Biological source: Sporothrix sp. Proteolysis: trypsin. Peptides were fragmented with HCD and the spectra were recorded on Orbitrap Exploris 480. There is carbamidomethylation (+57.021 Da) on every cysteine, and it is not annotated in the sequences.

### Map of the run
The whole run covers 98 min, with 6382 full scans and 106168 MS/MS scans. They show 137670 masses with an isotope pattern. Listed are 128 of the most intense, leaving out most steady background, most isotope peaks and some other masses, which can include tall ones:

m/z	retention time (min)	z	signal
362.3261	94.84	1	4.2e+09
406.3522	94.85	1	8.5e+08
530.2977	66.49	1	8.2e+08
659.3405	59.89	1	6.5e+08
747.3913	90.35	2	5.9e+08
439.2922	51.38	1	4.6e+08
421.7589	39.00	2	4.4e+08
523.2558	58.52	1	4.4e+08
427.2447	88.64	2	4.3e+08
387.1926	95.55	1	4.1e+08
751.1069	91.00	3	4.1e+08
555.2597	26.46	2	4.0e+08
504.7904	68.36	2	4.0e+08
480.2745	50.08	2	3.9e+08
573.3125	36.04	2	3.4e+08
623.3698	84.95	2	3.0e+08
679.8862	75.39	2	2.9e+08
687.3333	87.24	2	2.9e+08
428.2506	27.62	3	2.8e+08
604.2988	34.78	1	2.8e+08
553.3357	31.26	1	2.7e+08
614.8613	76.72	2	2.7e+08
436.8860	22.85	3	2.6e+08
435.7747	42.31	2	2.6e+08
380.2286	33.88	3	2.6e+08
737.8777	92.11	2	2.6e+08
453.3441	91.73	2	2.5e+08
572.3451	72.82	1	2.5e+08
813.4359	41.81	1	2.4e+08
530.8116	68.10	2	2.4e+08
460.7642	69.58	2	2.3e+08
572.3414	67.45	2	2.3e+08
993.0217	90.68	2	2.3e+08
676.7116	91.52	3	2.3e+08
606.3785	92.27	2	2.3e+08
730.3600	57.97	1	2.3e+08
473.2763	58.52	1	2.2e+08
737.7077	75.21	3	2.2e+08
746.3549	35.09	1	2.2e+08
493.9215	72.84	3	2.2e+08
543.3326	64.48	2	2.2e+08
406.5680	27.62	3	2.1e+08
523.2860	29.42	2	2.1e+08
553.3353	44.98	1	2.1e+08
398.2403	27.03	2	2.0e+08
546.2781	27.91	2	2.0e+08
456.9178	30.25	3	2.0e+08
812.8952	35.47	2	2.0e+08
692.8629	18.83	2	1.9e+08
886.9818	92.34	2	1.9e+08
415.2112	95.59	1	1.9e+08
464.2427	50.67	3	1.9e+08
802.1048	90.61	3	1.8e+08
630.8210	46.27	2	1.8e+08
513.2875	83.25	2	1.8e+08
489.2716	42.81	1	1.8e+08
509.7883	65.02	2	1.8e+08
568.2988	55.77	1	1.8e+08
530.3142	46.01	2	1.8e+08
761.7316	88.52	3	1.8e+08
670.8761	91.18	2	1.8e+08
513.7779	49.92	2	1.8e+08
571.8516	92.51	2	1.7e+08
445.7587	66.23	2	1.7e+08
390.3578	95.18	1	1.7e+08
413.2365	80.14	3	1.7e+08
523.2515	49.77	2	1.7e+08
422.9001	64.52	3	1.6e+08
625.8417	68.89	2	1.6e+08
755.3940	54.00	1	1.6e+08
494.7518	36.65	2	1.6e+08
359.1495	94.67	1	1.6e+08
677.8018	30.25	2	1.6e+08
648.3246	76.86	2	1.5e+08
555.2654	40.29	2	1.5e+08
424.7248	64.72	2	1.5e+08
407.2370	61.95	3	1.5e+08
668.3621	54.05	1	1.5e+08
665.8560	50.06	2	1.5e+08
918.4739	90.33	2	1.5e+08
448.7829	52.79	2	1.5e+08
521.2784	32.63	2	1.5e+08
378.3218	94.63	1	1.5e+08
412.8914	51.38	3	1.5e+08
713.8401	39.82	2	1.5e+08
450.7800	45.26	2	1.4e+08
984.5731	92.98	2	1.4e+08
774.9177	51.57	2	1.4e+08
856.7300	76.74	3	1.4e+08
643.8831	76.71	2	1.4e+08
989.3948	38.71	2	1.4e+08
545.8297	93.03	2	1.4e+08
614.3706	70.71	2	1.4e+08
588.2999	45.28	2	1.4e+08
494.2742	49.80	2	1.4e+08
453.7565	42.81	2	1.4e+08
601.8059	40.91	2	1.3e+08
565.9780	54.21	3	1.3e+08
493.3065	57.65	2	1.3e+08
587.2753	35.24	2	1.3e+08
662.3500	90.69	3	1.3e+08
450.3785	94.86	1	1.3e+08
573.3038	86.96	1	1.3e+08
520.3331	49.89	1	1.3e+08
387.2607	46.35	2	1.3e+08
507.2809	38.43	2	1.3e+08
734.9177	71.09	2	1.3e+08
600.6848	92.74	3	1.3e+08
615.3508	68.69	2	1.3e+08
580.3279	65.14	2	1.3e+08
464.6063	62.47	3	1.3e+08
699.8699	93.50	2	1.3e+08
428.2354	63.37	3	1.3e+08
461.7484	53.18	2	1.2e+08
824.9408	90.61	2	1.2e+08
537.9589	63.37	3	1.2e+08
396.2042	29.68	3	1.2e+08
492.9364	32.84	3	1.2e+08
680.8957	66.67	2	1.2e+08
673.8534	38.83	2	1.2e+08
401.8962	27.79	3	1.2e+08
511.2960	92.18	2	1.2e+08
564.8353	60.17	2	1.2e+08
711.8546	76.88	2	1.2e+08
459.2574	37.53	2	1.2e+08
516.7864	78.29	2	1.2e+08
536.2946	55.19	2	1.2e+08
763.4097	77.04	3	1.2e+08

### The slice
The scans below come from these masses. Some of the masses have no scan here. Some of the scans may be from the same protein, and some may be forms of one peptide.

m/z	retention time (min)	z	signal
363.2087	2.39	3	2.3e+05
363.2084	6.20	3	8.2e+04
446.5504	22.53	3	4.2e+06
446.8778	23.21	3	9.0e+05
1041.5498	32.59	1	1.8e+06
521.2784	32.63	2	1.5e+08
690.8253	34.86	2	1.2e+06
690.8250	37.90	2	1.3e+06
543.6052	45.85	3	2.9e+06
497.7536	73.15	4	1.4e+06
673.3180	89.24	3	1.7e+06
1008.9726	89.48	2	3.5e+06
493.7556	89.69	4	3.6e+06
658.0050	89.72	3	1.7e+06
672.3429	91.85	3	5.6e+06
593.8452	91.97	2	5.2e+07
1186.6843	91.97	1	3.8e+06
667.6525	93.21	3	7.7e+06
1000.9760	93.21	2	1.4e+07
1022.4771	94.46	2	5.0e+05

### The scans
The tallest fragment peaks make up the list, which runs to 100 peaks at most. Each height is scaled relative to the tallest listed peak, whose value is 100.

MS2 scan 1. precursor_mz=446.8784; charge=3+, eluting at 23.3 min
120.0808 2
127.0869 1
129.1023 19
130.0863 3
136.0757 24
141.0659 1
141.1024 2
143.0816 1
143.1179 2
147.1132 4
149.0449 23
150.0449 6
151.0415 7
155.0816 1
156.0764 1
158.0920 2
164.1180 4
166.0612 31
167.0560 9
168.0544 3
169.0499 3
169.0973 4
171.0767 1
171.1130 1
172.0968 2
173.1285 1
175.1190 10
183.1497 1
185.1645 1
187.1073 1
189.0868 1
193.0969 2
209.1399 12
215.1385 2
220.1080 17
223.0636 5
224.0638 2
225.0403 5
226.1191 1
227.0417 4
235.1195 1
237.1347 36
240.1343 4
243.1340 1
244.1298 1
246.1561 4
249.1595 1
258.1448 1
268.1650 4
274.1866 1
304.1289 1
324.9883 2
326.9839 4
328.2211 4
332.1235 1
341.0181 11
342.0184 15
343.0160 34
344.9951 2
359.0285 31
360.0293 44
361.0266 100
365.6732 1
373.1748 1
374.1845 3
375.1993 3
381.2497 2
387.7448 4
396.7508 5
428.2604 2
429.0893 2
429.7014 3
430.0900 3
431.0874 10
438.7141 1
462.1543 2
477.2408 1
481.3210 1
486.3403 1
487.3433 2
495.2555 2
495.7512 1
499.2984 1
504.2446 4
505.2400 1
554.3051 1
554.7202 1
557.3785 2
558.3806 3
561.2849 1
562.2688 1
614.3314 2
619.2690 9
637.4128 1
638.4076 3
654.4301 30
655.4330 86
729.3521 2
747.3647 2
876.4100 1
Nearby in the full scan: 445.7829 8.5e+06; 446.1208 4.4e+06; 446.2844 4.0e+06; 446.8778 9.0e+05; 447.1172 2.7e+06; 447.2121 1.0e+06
Candidates, best first:
* EGYLEKN(deam)EEAR | strong
Protein: a variant or close relative of 60S ribosomal protein L8 (rpl8, A0ABP0BLZ0, Sporothrix eucalyptigena)
Identified fragments:
136.08,Y immonium
175.12,y1
619.27,y5
246.16,y2
504.24,y4
375.20,y3
429.70,y7-H2O^2+
374.18,y6^2+
495.26,y8^2+
729.35,y6-H2O
747.36,y6
158.09,y1-NH3
876.41,y7
438.71,y7^2+
365.67,y6-NH3^2+
332.12,b3-H2O

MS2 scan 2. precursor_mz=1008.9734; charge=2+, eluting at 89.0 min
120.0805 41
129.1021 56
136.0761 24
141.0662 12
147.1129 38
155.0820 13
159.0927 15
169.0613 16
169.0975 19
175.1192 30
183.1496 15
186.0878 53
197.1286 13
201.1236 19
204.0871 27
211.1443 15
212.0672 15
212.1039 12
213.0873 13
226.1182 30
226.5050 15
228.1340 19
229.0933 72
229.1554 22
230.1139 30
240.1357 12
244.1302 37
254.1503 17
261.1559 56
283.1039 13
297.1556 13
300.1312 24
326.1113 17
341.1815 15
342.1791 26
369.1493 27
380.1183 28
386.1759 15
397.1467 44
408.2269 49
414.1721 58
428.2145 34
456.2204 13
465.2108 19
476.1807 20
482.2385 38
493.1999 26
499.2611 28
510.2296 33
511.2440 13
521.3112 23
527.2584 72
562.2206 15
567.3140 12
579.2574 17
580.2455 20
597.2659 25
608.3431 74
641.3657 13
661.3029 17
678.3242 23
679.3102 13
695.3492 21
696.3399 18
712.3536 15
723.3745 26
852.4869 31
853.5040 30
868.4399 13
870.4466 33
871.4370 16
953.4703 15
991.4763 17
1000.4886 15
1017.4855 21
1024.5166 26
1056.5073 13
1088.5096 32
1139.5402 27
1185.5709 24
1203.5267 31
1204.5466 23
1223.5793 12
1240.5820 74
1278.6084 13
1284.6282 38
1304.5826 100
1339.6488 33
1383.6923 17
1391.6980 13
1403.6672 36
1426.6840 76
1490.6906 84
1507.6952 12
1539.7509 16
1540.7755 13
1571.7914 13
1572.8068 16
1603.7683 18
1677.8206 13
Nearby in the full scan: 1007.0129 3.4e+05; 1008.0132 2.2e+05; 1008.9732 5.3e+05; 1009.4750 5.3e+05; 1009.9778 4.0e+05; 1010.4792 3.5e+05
Candidates, best first:
* ANNNLSVTDAM(ox)FDSLFNK | very strong
Protein: a variant or close relative of Histone H1 (SEUCBS140593_002112, A0ABP0B3Z0, Sporothrix eucalyptigena)
Identified fragments:
1304.58,y11
1490.69,y13
1426.68,y13-CH4SO
608.34,y5
1240.58,y11-CH4SO
229.09,int NN
527.26,b5
414.17,b4
129.10,y1-H2O
261.16,y2
186.09,b2
408.23,y3
397.15,b4-NH3
120.08,F immonium
147.11,y1
244.13,y2-NH3
1403.67,y12
510.23,b5-NH3
870.45,y7
1339.65,y12-CH4SO
1088.51,y9
1203.53,y10
499.26,a5
1139.54,y10-CH4SO
342.18,int NNL
723.37,y6
1024.52,y9-CH4SO
597.27,b6-NH3
300.13,b3
521.31,y4
1017.49,y8
695.35,b7-H2O
201.12,int LS
228.13,int NL
696.34,b7-NH3
1603.77,y14
169.06,b2-NH3
1000.49,b10
953.47,y8-CH4SO
456.22,int NNNL
283.10,b3-NH3

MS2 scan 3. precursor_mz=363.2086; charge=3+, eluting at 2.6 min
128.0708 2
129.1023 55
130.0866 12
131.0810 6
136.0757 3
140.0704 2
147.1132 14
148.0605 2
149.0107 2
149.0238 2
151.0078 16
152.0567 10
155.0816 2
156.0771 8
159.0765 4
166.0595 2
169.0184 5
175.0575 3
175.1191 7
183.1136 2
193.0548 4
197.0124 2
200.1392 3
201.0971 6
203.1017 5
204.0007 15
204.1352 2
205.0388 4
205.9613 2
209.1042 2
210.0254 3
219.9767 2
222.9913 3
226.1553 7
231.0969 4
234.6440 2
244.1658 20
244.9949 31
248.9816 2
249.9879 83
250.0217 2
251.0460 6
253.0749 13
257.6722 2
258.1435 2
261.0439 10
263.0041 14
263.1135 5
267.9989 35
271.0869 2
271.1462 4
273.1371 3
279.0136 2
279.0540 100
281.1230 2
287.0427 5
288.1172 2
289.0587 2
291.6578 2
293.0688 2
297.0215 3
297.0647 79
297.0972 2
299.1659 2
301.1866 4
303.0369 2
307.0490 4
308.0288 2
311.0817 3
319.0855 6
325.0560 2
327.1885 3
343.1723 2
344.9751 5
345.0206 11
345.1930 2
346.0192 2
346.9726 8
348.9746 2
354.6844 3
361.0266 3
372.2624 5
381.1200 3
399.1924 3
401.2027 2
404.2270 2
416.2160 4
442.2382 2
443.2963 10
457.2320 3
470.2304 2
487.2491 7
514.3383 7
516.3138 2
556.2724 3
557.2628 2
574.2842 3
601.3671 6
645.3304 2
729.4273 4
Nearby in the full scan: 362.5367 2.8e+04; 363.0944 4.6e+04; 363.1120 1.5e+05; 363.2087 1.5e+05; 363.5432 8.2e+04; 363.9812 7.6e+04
Candidates, best first: no confident match

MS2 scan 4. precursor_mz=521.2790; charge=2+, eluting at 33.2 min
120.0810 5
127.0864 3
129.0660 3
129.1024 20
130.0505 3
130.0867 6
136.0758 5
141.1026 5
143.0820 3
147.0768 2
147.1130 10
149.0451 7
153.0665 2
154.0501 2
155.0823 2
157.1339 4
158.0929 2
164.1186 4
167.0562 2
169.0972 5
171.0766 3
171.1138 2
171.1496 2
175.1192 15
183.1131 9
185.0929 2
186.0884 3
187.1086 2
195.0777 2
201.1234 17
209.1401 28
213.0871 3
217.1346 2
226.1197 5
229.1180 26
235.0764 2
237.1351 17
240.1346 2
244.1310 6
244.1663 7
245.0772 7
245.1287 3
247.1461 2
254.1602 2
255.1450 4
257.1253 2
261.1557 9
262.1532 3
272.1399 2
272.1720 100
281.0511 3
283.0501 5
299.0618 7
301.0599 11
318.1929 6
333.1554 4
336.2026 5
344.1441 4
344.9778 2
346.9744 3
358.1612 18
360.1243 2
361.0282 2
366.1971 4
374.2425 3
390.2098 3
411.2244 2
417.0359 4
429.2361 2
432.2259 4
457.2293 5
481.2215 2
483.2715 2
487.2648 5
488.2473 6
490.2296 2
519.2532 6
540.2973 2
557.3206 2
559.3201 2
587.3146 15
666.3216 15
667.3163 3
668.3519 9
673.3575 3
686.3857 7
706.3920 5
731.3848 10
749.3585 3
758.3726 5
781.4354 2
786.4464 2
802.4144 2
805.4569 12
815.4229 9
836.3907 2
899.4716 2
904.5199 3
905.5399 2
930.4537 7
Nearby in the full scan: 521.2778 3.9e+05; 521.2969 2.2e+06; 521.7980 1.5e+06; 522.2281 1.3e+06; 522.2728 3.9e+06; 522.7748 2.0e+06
Candidates, best first:
* AAPAPFPQSR | strong
Protein: 60S ribosomal protein L8 (rpl8, A0ABP0BLZ0, Sporothrix eucalyptigena)
Identified fragments:
175.12,y1
731.38,y6
487.26,y4
120.08,F immonium
366.20,y6^2+
390.21,y3
143.08,b2
262.15,y2
245.13,y2-NH3
158.09,y1-NH3
240.13,b3
802.41,y7
899.47,y8
Apparently also in the isolation window: LDEVVTDPR (2+, m/z 522.27): b2 229.12, y2 272.17, b3 358.16, b4 457.23, y4 488.25, y5 587.31, y6 686.39, y7 815.42, y8 930.45

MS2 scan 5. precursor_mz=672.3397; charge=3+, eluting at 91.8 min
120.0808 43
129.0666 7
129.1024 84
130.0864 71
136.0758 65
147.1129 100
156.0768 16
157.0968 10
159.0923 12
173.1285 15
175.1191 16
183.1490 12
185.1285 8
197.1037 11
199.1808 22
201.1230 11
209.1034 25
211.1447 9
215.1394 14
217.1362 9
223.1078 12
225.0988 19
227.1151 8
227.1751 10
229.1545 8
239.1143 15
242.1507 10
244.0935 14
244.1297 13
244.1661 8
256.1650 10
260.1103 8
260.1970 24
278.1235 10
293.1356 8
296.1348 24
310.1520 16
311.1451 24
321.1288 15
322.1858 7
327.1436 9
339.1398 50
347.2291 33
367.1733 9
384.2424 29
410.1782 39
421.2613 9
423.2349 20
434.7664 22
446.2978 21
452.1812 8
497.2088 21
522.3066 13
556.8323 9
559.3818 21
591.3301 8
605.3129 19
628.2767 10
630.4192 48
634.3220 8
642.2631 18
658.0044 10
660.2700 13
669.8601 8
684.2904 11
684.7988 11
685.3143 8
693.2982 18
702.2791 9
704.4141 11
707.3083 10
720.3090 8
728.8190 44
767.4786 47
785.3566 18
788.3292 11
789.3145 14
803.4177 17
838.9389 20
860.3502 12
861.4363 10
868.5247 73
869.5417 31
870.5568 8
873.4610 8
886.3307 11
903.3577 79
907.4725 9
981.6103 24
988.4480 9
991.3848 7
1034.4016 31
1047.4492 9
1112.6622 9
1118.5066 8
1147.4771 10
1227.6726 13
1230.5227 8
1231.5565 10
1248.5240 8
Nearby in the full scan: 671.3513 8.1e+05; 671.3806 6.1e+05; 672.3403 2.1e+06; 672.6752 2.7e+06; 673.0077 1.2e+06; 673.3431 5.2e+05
Candidates, best first:
* (carb)-ASHASYQDMITHAIVSLK | strong
Protein: Histone H1 (SEUCBS140593_002112, A0ABP0B3Z0, Sporothrix eucalyptigena)
Identified fragments:
147.11,y1
129.10,y1-H2O
903.36,b8
868.52,y8
130.09,y1-NH3
136.08,Y immonium
339.14,b3
630.42,y6
767.48,y7
728.82,b13^2+
410.18,b4
347.23,y3
1034.40,b9
384.24,y7^2+
209.10,int HA
981.61,y9
311.15,a3
296.13,int SHA
260.20,y2
434.77,y8^2+
446.30,y4
497.21,b5
559.38,y5
838.94,y15^2+
423.23,int ITHA
225.10,int SH
605.31,y16^3+
693.30,b12^2+
642.26,b6-H2O
785.36,b14^2+
803.42,y14^2+
310.15,int THA
173.13,int SL-CO
321.13,b3-H2O
239.11,int TH
215.14,y4-NH3^2+
244.09,int QD
1227.67,y11
660.27,b6
886.33,b8-NH3
684.29,b12-H2O^2+
197.10,int SH-CO
201.12,int SL
788.33,b7
278.12,int SHA-H2O
1147.48,b10
1112.66,y10
907.47,y16^2+
556.83,y10^2+
452.18,b8^2+
185.13,int AI
1230.52,b11-H2O
669.86,y12-NH3^2+
1248.52,b11
720.31,b13-NH3^2+
634.32,y17^3+
322.19,int HAI

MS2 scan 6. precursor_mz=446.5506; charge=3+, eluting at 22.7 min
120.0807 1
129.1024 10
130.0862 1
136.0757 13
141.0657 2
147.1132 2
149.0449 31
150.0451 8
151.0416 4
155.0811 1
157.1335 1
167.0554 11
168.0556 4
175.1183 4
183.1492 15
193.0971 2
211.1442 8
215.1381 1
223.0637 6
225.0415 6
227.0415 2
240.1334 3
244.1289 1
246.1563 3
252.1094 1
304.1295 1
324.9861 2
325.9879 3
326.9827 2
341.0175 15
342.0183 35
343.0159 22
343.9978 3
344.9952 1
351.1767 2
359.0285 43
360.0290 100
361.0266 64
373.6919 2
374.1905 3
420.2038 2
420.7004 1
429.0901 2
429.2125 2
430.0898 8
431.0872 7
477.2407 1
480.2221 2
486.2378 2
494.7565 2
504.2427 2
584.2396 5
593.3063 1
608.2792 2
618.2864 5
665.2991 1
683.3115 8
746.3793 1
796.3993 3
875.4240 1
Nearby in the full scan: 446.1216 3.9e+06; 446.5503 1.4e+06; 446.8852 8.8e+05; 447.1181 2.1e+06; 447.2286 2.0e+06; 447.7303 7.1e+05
Against scan 1, the neutral mass is about 0.98 Da lighter. The peaks in common include scan 1's y1, y2 and y4. Moved by the same mass, divided by the ion's charge: scan 1's y5 to 618.29, y6 to 746.38, y6^2+ to 373.69, y7 to 875.42, y8^2+ to 494.76.
Candidates, best first:
* EGYLEKNEEAR | strong
Protein: a variant or close relative of 60S ribosomal protein L8 (rpl8, A0ABP0BLZ0, Sporothrix eucalyptigena)
Identified fragments:
136.08,Y immonium
618.29,y5
175.12,y1
246.16,y2
429.21,y7-H2O^2+
373.69,y6^2+
504.24,y4
494.76,y8^2+
486.24,y4-H2O
875.42,y7
746.38,y6

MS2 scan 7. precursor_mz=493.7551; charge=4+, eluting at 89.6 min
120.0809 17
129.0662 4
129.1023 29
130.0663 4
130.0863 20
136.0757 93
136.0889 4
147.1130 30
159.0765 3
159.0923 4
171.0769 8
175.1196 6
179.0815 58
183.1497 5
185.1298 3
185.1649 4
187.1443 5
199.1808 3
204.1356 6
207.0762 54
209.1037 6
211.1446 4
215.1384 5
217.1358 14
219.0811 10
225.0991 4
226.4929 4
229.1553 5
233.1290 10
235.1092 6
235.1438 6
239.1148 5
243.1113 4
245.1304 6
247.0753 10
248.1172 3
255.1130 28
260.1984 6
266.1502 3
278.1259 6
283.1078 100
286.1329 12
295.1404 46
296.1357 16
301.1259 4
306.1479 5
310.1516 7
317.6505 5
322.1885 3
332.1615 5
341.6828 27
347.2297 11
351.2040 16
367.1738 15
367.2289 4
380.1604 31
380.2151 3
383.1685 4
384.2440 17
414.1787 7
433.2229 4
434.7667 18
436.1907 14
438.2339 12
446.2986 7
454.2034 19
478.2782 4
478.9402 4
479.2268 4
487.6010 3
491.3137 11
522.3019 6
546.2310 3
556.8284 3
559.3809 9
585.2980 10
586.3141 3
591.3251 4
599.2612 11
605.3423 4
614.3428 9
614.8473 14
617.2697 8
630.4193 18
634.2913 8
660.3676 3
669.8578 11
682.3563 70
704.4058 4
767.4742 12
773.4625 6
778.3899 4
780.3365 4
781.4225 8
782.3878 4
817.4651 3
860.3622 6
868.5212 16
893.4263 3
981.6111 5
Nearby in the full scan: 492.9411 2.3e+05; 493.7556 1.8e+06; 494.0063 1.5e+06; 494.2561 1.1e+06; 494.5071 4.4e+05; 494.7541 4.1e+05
Relative to scan 5, this peptide measures about 43.01 Da lighter. Shared peaks include scan 5's y5, y6, y7, y7^2+, y8, y8^2+, y9 and y10^2+. Moved by the same mass: that scan's b3 to 296.14, b4 to 367.17, b5 to 454.20, b6 to 617.27, b8 to 860.36.
Candidates, best first:
* ASHASYQDMITHAIVSLK | very strong
Protein: Histone H1 (SEUCBS140593_002112, A0ABP0B3Z0, Sporothrix eucalyptigena)
Identified fragments:
136.08,Y immonium
147.11,y1
129.10,y1-H2O
130.09,y1-NH3
454.20,b5
434.77,y8^2+
630.42,y6
384.24,y7^2+
868.52,y8
296.14,b3
367.17,b4
436.19,b5-H2O
767.47,y7
599.26,b6-H2O
347.23,y3
491.31,y9^2+
669.86,y12-NH3^2+
559.38,y5
614.34,y11^2+
617.27,b6
310.15,int THA
446.30,y4
860.36,b8
278.13,b3-H2O
260.20,y2
981.61,y9
215.14,y4-NH3^2+
383.17,int SHAS
605.34,y11-H2O^2+
159.08,b2
556.83,y10^2+
322.19,int HAI

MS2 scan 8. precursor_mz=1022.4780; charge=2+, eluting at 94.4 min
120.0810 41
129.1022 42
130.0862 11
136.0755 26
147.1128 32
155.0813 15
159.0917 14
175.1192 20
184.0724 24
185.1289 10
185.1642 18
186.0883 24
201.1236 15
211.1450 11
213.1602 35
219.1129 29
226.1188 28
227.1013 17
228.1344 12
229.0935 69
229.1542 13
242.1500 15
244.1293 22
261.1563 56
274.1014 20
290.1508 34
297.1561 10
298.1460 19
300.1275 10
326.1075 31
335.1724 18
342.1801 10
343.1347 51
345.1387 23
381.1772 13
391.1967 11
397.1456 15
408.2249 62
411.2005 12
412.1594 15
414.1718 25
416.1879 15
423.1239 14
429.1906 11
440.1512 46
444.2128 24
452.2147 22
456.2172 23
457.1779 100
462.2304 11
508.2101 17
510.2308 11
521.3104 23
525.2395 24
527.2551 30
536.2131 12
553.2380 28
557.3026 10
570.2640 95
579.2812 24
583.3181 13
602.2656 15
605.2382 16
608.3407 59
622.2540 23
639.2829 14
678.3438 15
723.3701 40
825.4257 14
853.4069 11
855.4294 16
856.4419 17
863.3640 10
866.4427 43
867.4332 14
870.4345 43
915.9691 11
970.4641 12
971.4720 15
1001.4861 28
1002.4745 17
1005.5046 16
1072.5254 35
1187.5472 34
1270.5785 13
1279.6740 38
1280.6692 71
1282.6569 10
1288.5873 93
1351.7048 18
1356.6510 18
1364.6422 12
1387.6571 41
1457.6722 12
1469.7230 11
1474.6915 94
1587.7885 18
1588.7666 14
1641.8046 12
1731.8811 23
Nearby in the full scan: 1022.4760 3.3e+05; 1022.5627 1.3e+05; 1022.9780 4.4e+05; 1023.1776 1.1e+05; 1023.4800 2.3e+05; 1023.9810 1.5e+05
Compared with scan 2, this peptide measures about 27.01 Da heavier. Recurring here: scan 2's y1, y2, y3, y4, y5, y6 and y7.
Candidates, best first:
* (carb)-ANNNLSVTDAMFDSLFNK | weak
Protein: a variant or close relative of Histone H1 (SEUCBS140593_002112, A0ABP0B3Z0, Sporothrix eucalyptigena), if the peptide is right
Identified fragments:
457.18,b4
570.26,b5
1474.69,y13
1288.59,y11
229.09,b2
408.22,y3
608.34,y5
261.16,y2
343.13,b3
440.15,b4-NH3
870.43,y7
129.10,y1-H2O
1387.66,y12
120.08,F immonium
723.37,y6
1072.53,y9
1187.55,y10
147.11,y1
326.11,b3-NH3
1001.49,y8
553.24,b5-NH3
521.31,y4
456.22,int NNNL
244.13,y2-NH3
1587.79,y14
201.12,int LS
639.28,b6-H2O
1270.58,y11-H2O
228.13,int NL
1457.67,y13-NH3
130.09,y1-NH3
391.20,y3-NH3
853.41,y7-NH3
342.18,int NNL

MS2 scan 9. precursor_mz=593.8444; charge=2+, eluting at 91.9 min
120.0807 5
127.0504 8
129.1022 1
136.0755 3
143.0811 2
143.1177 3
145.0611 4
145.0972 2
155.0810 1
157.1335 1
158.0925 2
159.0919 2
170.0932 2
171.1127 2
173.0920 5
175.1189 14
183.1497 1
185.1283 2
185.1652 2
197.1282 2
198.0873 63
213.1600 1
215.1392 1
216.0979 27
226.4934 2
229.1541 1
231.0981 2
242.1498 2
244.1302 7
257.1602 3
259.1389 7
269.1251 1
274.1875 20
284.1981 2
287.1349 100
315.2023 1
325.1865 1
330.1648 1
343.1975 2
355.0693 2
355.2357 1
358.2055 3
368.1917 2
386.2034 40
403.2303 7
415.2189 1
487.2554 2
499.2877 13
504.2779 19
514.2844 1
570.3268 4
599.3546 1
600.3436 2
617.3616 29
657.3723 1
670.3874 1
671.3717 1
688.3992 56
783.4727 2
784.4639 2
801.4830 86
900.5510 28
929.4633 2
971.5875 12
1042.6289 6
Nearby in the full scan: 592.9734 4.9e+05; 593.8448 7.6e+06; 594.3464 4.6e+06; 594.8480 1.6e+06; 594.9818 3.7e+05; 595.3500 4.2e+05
Candidates, best first:
* (carb)-TAAVLALTEVR | strong
Protein: a variant or close relative of 60S ribosomal protein L8 (rpl8, A0ABP0BLZ0, Sporothrix eucalyptigena)
Identified fragments:
287.13,b3
801.48,y7
198.09,b2-H2O
688.40,y6
386.20,b4
617.36,y5
900.55,y8
216.10,b2
274.19,y2
504.28,y4
175.12,y1
499.29,b5
971.59,y9
403.23,y3
259.14,a3
1042.63,y10
570.33,b6
145.06,b1
143.12,int AV-CO
257.16,y2-NH3
358.21,a4
242.15,int AAV
171.11,int AV
487.26,y4-NH3
784.46,b8
185.17,int VL-CO
197.13,int LT-H2O
158.09,y1-NH3
368.19,b4-H2O
783.47,y7-H2O
231.10,int TE
284.20,int AVL
185.13,int LA
143.08,int AA
670.39,y6-H2O
599.35,y5-H2O
157.13,int LA-CO
213.16,int VL
355.24,int AAVL
215.14,int LT
330.16,int TEV
415.22,int ALTE
269.13,b3-H2O
671.37,y6-NH3

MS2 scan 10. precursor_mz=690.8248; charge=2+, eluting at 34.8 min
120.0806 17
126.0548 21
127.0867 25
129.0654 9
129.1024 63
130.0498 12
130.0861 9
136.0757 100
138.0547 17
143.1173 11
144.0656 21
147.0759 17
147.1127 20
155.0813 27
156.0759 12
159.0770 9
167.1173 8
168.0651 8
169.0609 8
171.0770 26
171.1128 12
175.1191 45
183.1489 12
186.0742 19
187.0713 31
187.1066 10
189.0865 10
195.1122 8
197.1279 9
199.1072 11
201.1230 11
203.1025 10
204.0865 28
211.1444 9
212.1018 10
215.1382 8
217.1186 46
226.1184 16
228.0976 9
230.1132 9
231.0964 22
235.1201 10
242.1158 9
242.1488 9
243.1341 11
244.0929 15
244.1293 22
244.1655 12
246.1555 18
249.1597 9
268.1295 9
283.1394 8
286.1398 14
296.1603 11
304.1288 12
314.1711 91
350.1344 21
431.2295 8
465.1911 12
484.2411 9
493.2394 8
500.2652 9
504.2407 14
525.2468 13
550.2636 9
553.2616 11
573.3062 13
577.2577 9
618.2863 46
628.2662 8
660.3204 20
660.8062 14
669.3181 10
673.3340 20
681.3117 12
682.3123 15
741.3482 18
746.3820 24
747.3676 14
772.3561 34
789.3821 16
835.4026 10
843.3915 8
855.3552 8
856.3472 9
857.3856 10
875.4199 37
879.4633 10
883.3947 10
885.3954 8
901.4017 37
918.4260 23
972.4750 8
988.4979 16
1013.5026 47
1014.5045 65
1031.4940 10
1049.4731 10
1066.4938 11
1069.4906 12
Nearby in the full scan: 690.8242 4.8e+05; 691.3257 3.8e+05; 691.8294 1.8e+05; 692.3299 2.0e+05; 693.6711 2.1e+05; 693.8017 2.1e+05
Against scan 6, the neutral mass is about 43.01 Da heavier. The peaks in common include scan 6's y1, y2, y4 and y5. Moved by the same mass: that scan's y6 to 789.38, y7 to 918.43.
Candidates, best first:
* EGYLEK(carb)NEEAR | strong
Protein: a variant or close relative of 60S ribosomal protein L8 (rpl8, A0ABP0BLZ0, Sporothrix eucalyptigena)
Identified fragments:
136.08,Y immonium
1013.50,y8-H2O
618.29,y5
175.12,y1
901.40,y7-NH3
772.36,y6-NH3
187.07,b2
918.43,y7
350.13,b3
246.16,y2
789.38,y6
682.31,parent-NH3^2+
504.24,y4
159.08,a2
169.06,b2-H2O

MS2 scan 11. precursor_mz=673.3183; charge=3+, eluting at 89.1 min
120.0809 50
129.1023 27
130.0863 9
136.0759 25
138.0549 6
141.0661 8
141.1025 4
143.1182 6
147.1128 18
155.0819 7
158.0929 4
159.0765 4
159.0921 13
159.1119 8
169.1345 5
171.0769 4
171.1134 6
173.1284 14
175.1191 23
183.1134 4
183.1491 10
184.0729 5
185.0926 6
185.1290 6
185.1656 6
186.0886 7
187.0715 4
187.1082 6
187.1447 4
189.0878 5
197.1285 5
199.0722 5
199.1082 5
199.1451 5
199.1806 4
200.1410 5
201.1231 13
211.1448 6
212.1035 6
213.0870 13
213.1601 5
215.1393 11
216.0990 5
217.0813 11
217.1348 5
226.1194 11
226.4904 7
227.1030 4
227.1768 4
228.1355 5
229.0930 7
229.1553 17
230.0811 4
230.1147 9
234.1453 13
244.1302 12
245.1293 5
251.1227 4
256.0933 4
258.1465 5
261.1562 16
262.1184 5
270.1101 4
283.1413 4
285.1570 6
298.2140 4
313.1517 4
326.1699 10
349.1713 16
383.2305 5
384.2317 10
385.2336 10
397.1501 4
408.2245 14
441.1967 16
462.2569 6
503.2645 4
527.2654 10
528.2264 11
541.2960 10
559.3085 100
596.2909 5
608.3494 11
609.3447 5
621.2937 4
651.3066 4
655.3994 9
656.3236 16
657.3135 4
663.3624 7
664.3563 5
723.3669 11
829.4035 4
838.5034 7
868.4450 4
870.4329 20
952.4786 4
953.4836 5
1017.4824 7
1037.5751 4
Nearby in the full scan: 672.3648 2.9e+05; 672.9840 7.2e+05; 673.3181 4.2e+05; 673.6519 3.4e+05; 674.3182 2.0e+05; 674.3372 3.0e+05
Candidates, best first:
* ANNNLSVTDAM(ox)FDSLFNK picked at isotope +1 | very strong
Protein: a variant or close relative of Histone H1 (SEUCBS140593_002112, A0ABP0B3Z0, Sporothrix eucalyptigena)
Identified fragments:
120.08,F immonium
129.10,y1-H2O
870.43,y7
147.11,y1
261.16,y2
408.22,y3
244.13,y2-NH3
608.35,y5
723.37,y6
527.27,b5
130.09,y1-NH3
186.09,b2
1017.48,y8
397.15,b4-NH3
158.09,a2

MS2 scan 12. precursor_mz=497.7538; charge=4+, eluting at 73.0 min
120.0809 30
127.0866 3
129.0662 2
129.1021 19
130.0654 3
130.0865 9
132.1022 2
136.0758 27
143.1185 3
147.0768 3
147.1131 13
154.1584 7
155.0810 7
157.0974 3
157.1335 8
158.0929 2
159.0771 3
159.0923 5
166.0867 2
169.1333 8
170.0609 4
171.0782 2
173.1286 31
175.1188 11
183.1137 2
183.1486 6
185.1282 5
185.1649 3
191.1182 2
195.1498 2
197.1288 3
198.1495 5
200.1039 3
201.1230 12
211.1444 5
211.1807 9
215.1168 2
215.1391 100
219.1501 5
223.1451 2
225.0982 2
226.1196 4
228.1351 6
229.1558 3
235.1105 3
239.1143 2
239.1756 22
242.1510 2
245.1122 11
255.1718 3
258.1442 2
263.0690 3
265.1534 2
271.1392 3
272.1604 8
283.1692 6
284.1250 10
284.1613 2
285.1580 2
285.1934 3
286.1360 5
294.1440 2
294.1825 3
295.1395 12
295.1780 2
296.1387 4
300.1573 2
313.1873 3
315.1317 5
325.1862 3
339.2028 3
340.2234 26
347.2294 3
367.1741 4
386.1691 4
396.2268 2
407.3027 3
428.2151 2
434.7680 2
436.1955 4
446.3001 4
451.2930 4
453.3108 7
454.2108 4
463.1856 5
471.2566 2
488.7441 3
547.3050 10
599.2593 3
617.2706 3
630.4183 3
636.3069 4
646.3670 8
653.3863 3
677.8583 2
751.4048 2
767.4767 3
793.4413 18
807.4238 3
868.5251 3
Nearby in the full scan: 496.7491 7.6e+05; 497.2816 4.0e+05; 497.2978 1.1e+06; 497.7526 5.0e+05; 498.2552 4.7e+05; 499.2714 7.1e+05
Compared with scan 7, the neutral mass is about 15.99 Da heavier. Recurring here: scan 7's b6, y1, y3, y4, y6, y7, y8 and y8^2+.
Candidates, best first:
* ASHASYQDM(ox)ITHAIVSLK | very strong
Protein: Histone H1 (SEUCBS140593_002112, A0ABP0B3Z0, Sporothrix eucalyptigena)
Identified fragments:
215.14,y4-NH3^2+
136.08,Y immonium
129.10,y1-H2O
147.11,y1
130.09,y1-NH3
296.14,b3
367.17,b4
454.21,b5
446.30,y4
436.20,b5-H2O
767.48,y7
599.26,b6-H2O
347.23,y3
868.53,y8
630.42,y6
617.27,b6
159.08,b2
677.86,y12-NH3^2+
434.77,y8^2+

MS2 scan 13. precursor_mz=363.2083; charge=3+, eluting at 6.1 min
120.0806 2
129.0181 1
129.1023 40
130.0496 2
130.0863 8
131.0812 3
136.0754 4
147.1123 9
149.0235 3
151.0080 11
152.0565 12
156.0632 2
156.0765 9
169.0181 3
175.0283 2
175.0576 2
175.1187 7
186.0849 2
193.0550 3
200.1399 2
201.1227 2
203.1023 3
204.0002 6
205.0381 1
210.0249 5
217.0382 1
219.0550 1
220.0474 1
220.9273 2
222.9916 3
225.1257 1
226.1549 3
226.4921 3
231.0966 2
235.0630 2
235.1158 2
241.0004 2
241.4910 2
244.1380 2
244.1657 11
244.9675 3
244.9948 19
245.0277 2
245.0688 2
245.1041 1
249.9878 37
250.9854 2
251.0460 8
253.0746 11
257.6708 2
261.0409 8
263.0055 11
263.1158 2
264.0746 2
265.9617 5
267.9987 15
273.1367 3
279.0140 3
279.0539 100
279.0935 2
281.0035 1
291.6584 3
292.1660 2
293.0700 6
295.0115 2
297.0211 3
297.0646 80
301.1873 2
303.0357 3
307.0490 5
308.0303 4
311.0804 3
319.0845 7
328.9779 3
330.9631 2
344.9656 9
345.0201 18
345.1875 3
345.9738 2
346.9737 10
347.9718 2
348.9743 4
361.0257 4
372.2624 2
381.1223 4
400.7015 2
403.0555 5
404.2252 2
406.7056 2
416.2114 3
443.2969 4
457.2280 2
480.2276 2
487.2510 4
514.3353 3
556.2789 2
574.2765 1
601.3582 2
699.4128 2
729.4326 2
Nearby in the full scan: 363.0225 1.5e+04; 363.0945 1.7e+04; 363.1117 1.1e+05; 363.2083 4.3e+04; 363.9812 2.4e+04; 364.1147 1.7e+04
Candidates, best first: none found

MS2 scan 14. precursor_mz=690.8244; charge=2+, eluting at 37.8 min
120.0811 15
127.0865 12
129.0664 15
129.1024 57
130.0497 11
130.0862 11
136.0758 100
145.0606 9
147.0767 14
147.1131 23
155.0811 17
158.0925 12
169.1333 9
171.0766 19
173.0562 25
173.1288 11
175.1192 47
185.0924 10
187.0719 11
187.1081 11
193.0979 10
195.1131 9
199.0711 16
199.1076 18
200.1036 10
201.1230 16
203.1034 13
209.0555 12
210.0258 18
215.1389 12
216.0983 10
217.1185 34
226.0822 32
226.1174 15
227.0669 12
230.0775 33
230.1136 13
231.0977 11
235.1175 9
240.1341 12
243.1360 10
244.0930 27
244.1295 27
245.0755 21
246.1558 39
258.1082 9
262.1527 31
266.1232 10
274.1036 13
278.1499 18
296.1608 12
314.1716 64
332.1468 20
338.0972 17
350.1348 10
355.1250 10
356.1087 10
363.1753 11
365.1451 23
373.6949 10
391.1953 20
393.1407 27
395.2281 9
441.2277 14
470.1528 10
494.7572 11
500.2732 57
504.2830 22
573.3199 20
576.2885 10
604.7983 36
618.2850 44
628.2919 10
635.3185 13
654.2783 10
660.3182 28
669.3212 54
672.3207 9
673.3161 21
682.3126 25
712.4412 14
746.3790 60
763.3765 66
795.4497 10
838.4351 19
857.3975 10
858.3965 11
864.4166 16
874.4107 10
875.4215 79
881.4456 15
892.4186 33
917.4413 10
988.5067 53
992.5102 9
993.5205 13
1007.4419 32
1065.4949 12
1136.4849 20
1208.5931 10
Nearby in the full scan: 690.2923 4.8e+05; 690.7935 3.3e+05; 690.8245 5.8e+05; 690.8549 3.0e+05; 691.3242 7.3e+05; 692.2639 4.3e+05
The same precursor as scan 10, but 3 min later. A modification may sit on another residue here, which would move the fragments between the two sites. The peaks in common include scan 10's y1, y2 and y5.
Candidates, best first:
* (carb)-EGYLEKNEEAR | strong
Protein: a variant or close relative of 60S ribosomal protein L8 (rpl8, A0ABP0BLZ0, Sporothrix eucalyptigena)
Identified fragments:
136.08,Y immonium
875.42,y7
746.38,y6
988.51,y8
175.12,y1
618.29,y5
246.16,y2
604.80,y10^2+
230.08,b2
393.14,b3
173.06,b1
682.31,parent-NH3^2+
365.15,a3
158.09,y1-NH3
494.76,y8^2+
858.40,y7-NH3
576.29,y9^2+
1208.59,y10
373.69,y6^2+
145.06,a1

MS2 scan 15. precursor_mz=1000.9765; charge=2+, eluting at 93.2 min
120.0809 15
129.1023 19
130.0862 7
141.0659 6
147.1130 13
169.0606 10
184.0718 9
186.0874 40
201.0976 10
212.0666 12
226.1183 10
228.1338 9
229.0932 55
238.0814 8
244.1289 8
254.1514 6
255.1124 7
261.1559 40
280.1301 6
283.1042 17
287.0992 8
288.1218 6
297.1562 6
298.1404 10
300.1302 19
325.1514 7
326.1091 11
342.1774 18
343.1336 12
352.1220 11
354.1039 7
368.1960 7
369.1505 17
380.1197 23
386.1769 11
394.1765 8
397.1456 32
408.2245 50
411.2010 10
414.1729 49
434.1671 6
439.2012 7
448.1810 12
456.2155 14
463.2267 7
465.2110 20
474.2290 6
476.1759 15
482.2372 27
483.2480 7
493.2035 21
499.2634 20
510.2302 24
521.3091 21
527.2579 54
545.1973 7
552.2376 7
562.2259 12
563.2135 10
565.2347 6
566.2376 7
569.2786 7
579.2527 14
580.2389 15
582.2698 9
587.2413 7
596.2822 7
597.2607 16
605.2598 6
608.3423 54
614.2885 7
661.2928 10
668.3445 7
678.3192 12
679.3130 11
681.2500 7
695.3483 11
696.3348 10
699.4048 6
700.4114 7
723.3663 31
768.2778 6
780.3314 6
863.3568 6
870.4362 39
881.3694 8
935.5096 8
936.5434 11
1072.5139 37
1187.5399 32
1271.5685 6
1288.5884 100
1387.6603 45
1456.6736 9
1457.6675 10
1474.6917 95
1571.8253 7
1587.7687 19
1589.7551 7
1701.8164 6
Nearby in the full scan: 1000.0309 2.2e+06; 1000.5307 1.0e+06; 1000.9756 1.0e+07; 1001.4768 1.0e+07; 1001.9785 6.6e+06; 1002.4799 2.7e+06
Compared with scan 2, this peptide measures about 15.99 Da lighter. Shared peaks include that scan's b5, y1, y2, y3, y4, y5, y6 and y7. Shifted by that mass: scan 2's y9 to 1072.51, y10 to 1187.54, y11 to 1288.59, y12 to 1387.66, y13 to 1474.69.
Candidates, best first:
* ANNNLSVTDAMFDSLFNK | very strong
Protein: a variant or close relative of Histone H1 (SEUCBS140593_002112, A0ABP0B3Z0, Sporothrix eucalyptigena)
Identified fragments:
1288.59,y11
1474.69,y13
229.09,int NN
608.34,y5
527.26,b5
408.22,y3
414.17,b4
1387.66,y12
261.16,y2
186.09,b2
870.44,y7
1072.51,y9
1187.54,y10
397.15,b4-NH3
723.37,y6
510.23,b5-NH3
521.31,y4
499.26,a5
129.10,y1-H2O
300.13,b3
1587.77,y14
342.18,int NNL
283.10,b3-NH3
597.26,b6-NH3
120.08,F immonium
147.11,y1
343.13,int NNN
386.18,a4
695.35,b7-H2O
201.10,int NN-CO
1457.67,y13-NH3
169.06,b2-NH3
696.33,b7-NH3
228.13,int NL
1456.67,y13-H2O
244.13,y2-NH3
614.29,b6
130.09,y1-NH3
596.28,b6-H2O
1271.57,y11-NH3
1701.82,y15
288.12,int TDA

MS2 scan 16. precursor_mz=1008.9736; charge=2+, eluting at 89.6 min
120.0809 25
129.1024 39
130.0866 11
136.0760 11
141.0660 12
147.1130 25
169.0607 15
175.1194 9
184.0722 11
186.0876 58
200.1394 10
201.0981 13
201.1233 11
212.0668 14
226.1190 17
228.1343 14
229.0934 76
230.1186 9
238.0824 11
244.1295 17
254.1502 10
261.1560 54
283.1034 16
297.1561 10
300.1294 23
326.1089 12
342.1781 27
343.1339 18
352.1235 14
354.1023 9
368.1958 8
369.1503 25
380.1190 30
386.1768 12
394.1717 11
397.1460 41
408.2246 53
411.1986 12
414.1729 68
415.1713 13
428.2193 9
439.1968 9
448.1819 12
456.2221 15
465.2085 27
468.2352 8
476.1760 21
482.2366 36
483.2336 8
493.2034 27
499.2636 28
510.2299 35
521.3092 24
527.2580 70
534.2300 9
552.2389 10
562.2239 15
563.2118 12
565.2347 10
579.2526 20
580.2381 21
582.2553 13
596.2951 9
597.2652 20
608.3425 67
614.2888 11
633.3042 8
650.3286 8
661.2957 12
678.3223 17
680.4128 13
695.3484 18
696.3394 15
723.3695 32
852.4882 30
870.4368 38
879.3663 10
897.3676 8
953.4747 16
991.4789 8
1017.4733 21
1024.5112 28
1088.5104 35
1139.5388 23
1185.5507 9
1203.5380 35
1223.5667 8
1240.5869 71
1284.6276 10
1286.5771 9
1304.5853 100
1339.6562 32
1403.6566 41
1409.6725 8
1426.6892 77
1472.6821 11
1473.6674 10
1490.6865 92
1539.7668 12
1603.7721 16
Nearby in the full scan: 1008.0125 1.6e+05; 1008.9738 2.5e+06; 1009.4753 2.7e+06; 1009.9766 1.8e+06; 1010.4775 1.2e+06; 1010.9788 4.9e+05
The same precursor as scan 2. Shared peaks include that scan's y7, y8, y9, y10, y11, y12, y13 and y14.
Candidates, best first:
* ANNNLSVTDAM(ox)FDSLFNK | very strong
Protein: a variant or close relative of Histone H1 (SEUCBS140593_002112, A0ABP0B3Z0, Sporothrix eucalyptigena)
Identified fragments:
1304.59,y11
1490.69,y13
1426.69,y13-CH4SO
229.09,int NN
1240.59,y11-CH4SO
527.26,b5
414.17,b4
608.34,y5
186.09,b2
261.16,y2
408.22,y3
1403.66,y12
397.15,b4-NH3
129.10,y1-H2O
870.44,y7
1088.51,y9
510.23,b5-NH3
1203.54,y10
1339.66,y12-CH4SO
723.37,y6
499.26,a5
1024.51,y9-CH4SO
342.18,int NNL
147.11,y1
120.08,F immonium
521.31,y4
1139.54,y10-CH4SO
300.13,b3
1017.47,y8
597.27,b6-NH3
343.13,int NNN
695.35,b7-H2O
244.13,y2-NH3
1603.77,y14
283.10,b3-NH3
953.47,y8-CH4SO
456.22,int NNNL
696.34,b7-NH3
169.06,b2-NH3
228.13,int NL
201.10,int NN-CO
386.18,a4
1539.77,y14-CH4SO
614.29,b6
201.12,int LS
1472.68,y13-H2O
130.09,y1-NH3
200.14,int NL-CO
1473.67,y13-NH3
1286.58,y11-H2O

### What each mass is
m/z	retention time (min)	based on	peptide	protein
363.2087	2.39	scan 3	unknown	-
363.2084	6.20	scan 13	unknown	-
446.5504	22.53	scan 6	EGYLEKNEEAR	a variant or close relative of rpl8
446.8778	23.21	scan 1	EGYLEKN(deam)EEAR	a variant or close relative of rpl8
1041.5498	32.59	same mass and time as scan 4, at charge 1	AAPAPFPQSR	rpl8
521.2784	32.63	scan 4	AAPAPFPQSR	rpl8
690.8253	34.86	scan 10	EGYLEK(carb)NEEAR	a variant or close relative of rpl8
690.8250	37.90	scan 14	(carb)-EGYLEKNEEAR	a variant or close relative of rpl8
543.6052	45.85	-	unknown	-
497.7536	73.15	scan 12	ASHASYQDM(ox)ITHAIVSLK	Histone H1 (A0ABP0B3Z0)
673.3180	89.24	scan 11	ANNNLSVTDAM(ox)FDSLFNK picked at isotope +1	a variant or close relative of Histone H1 (A0ABP0B3Z0)
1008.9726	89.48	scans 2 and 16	ANNNLSVTDAM(ox)FDSLFNK	a variant or close relative of Histone H1 (A0ABP0B3Z0)
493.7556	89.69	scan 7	ASHASYQDMITHAIVSLK	Histone H1 (A0ABP0B3Z0)
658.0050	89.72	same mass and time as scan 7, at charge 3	ASHASYQDMITHAIVSLK	Histone H1 (A0ABP0B3Z0)
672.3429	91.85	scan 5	(carb)-ASHASYQDMITHAIVSLK	Histone H1 (A0ABP0B3Z0)
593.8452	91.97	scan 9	(carb)-TAAVLALTEVR	a variant or close relative of rpl8
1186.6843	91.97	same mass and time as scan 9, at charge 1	(carb)-TAAVLALTEVR	a variant or close relative of rpl8
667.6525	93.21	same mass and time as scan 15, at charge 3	ANNNLSVTDAMFDSLFNK	a variant or close relative of Histone H1 (A0ABP0B3Z0)
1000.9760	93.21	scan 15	ANNNLSVTDAMFDSLFNK	a variant or close relative of Histone H1 (A0ABP0B3Z0)
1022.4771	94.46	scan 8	(carb)-ANNNLSVTDAMFDSLFNK (uncertain)	a variant or close relative of Histone H1 (A0ABP0B3Z0), if the peptide is right

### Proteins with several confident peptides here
- Scans 1, 4, 6, 9, 10 and 14: 3 peptides of 60S ribosomal protein L8 (rpl8, A0ABP0BLZ0, Sporothrix eucalyptigena) or of its close relatives.
- Scans 2, 5, 7, 11, 12, 15 and 16: 2 peptides of Histone H1 (SEUCBS140593_002112, A0ABP0B3Z0, Sporothrix eucalyptigena) or of its close relatives. Scan 8 may belong here too.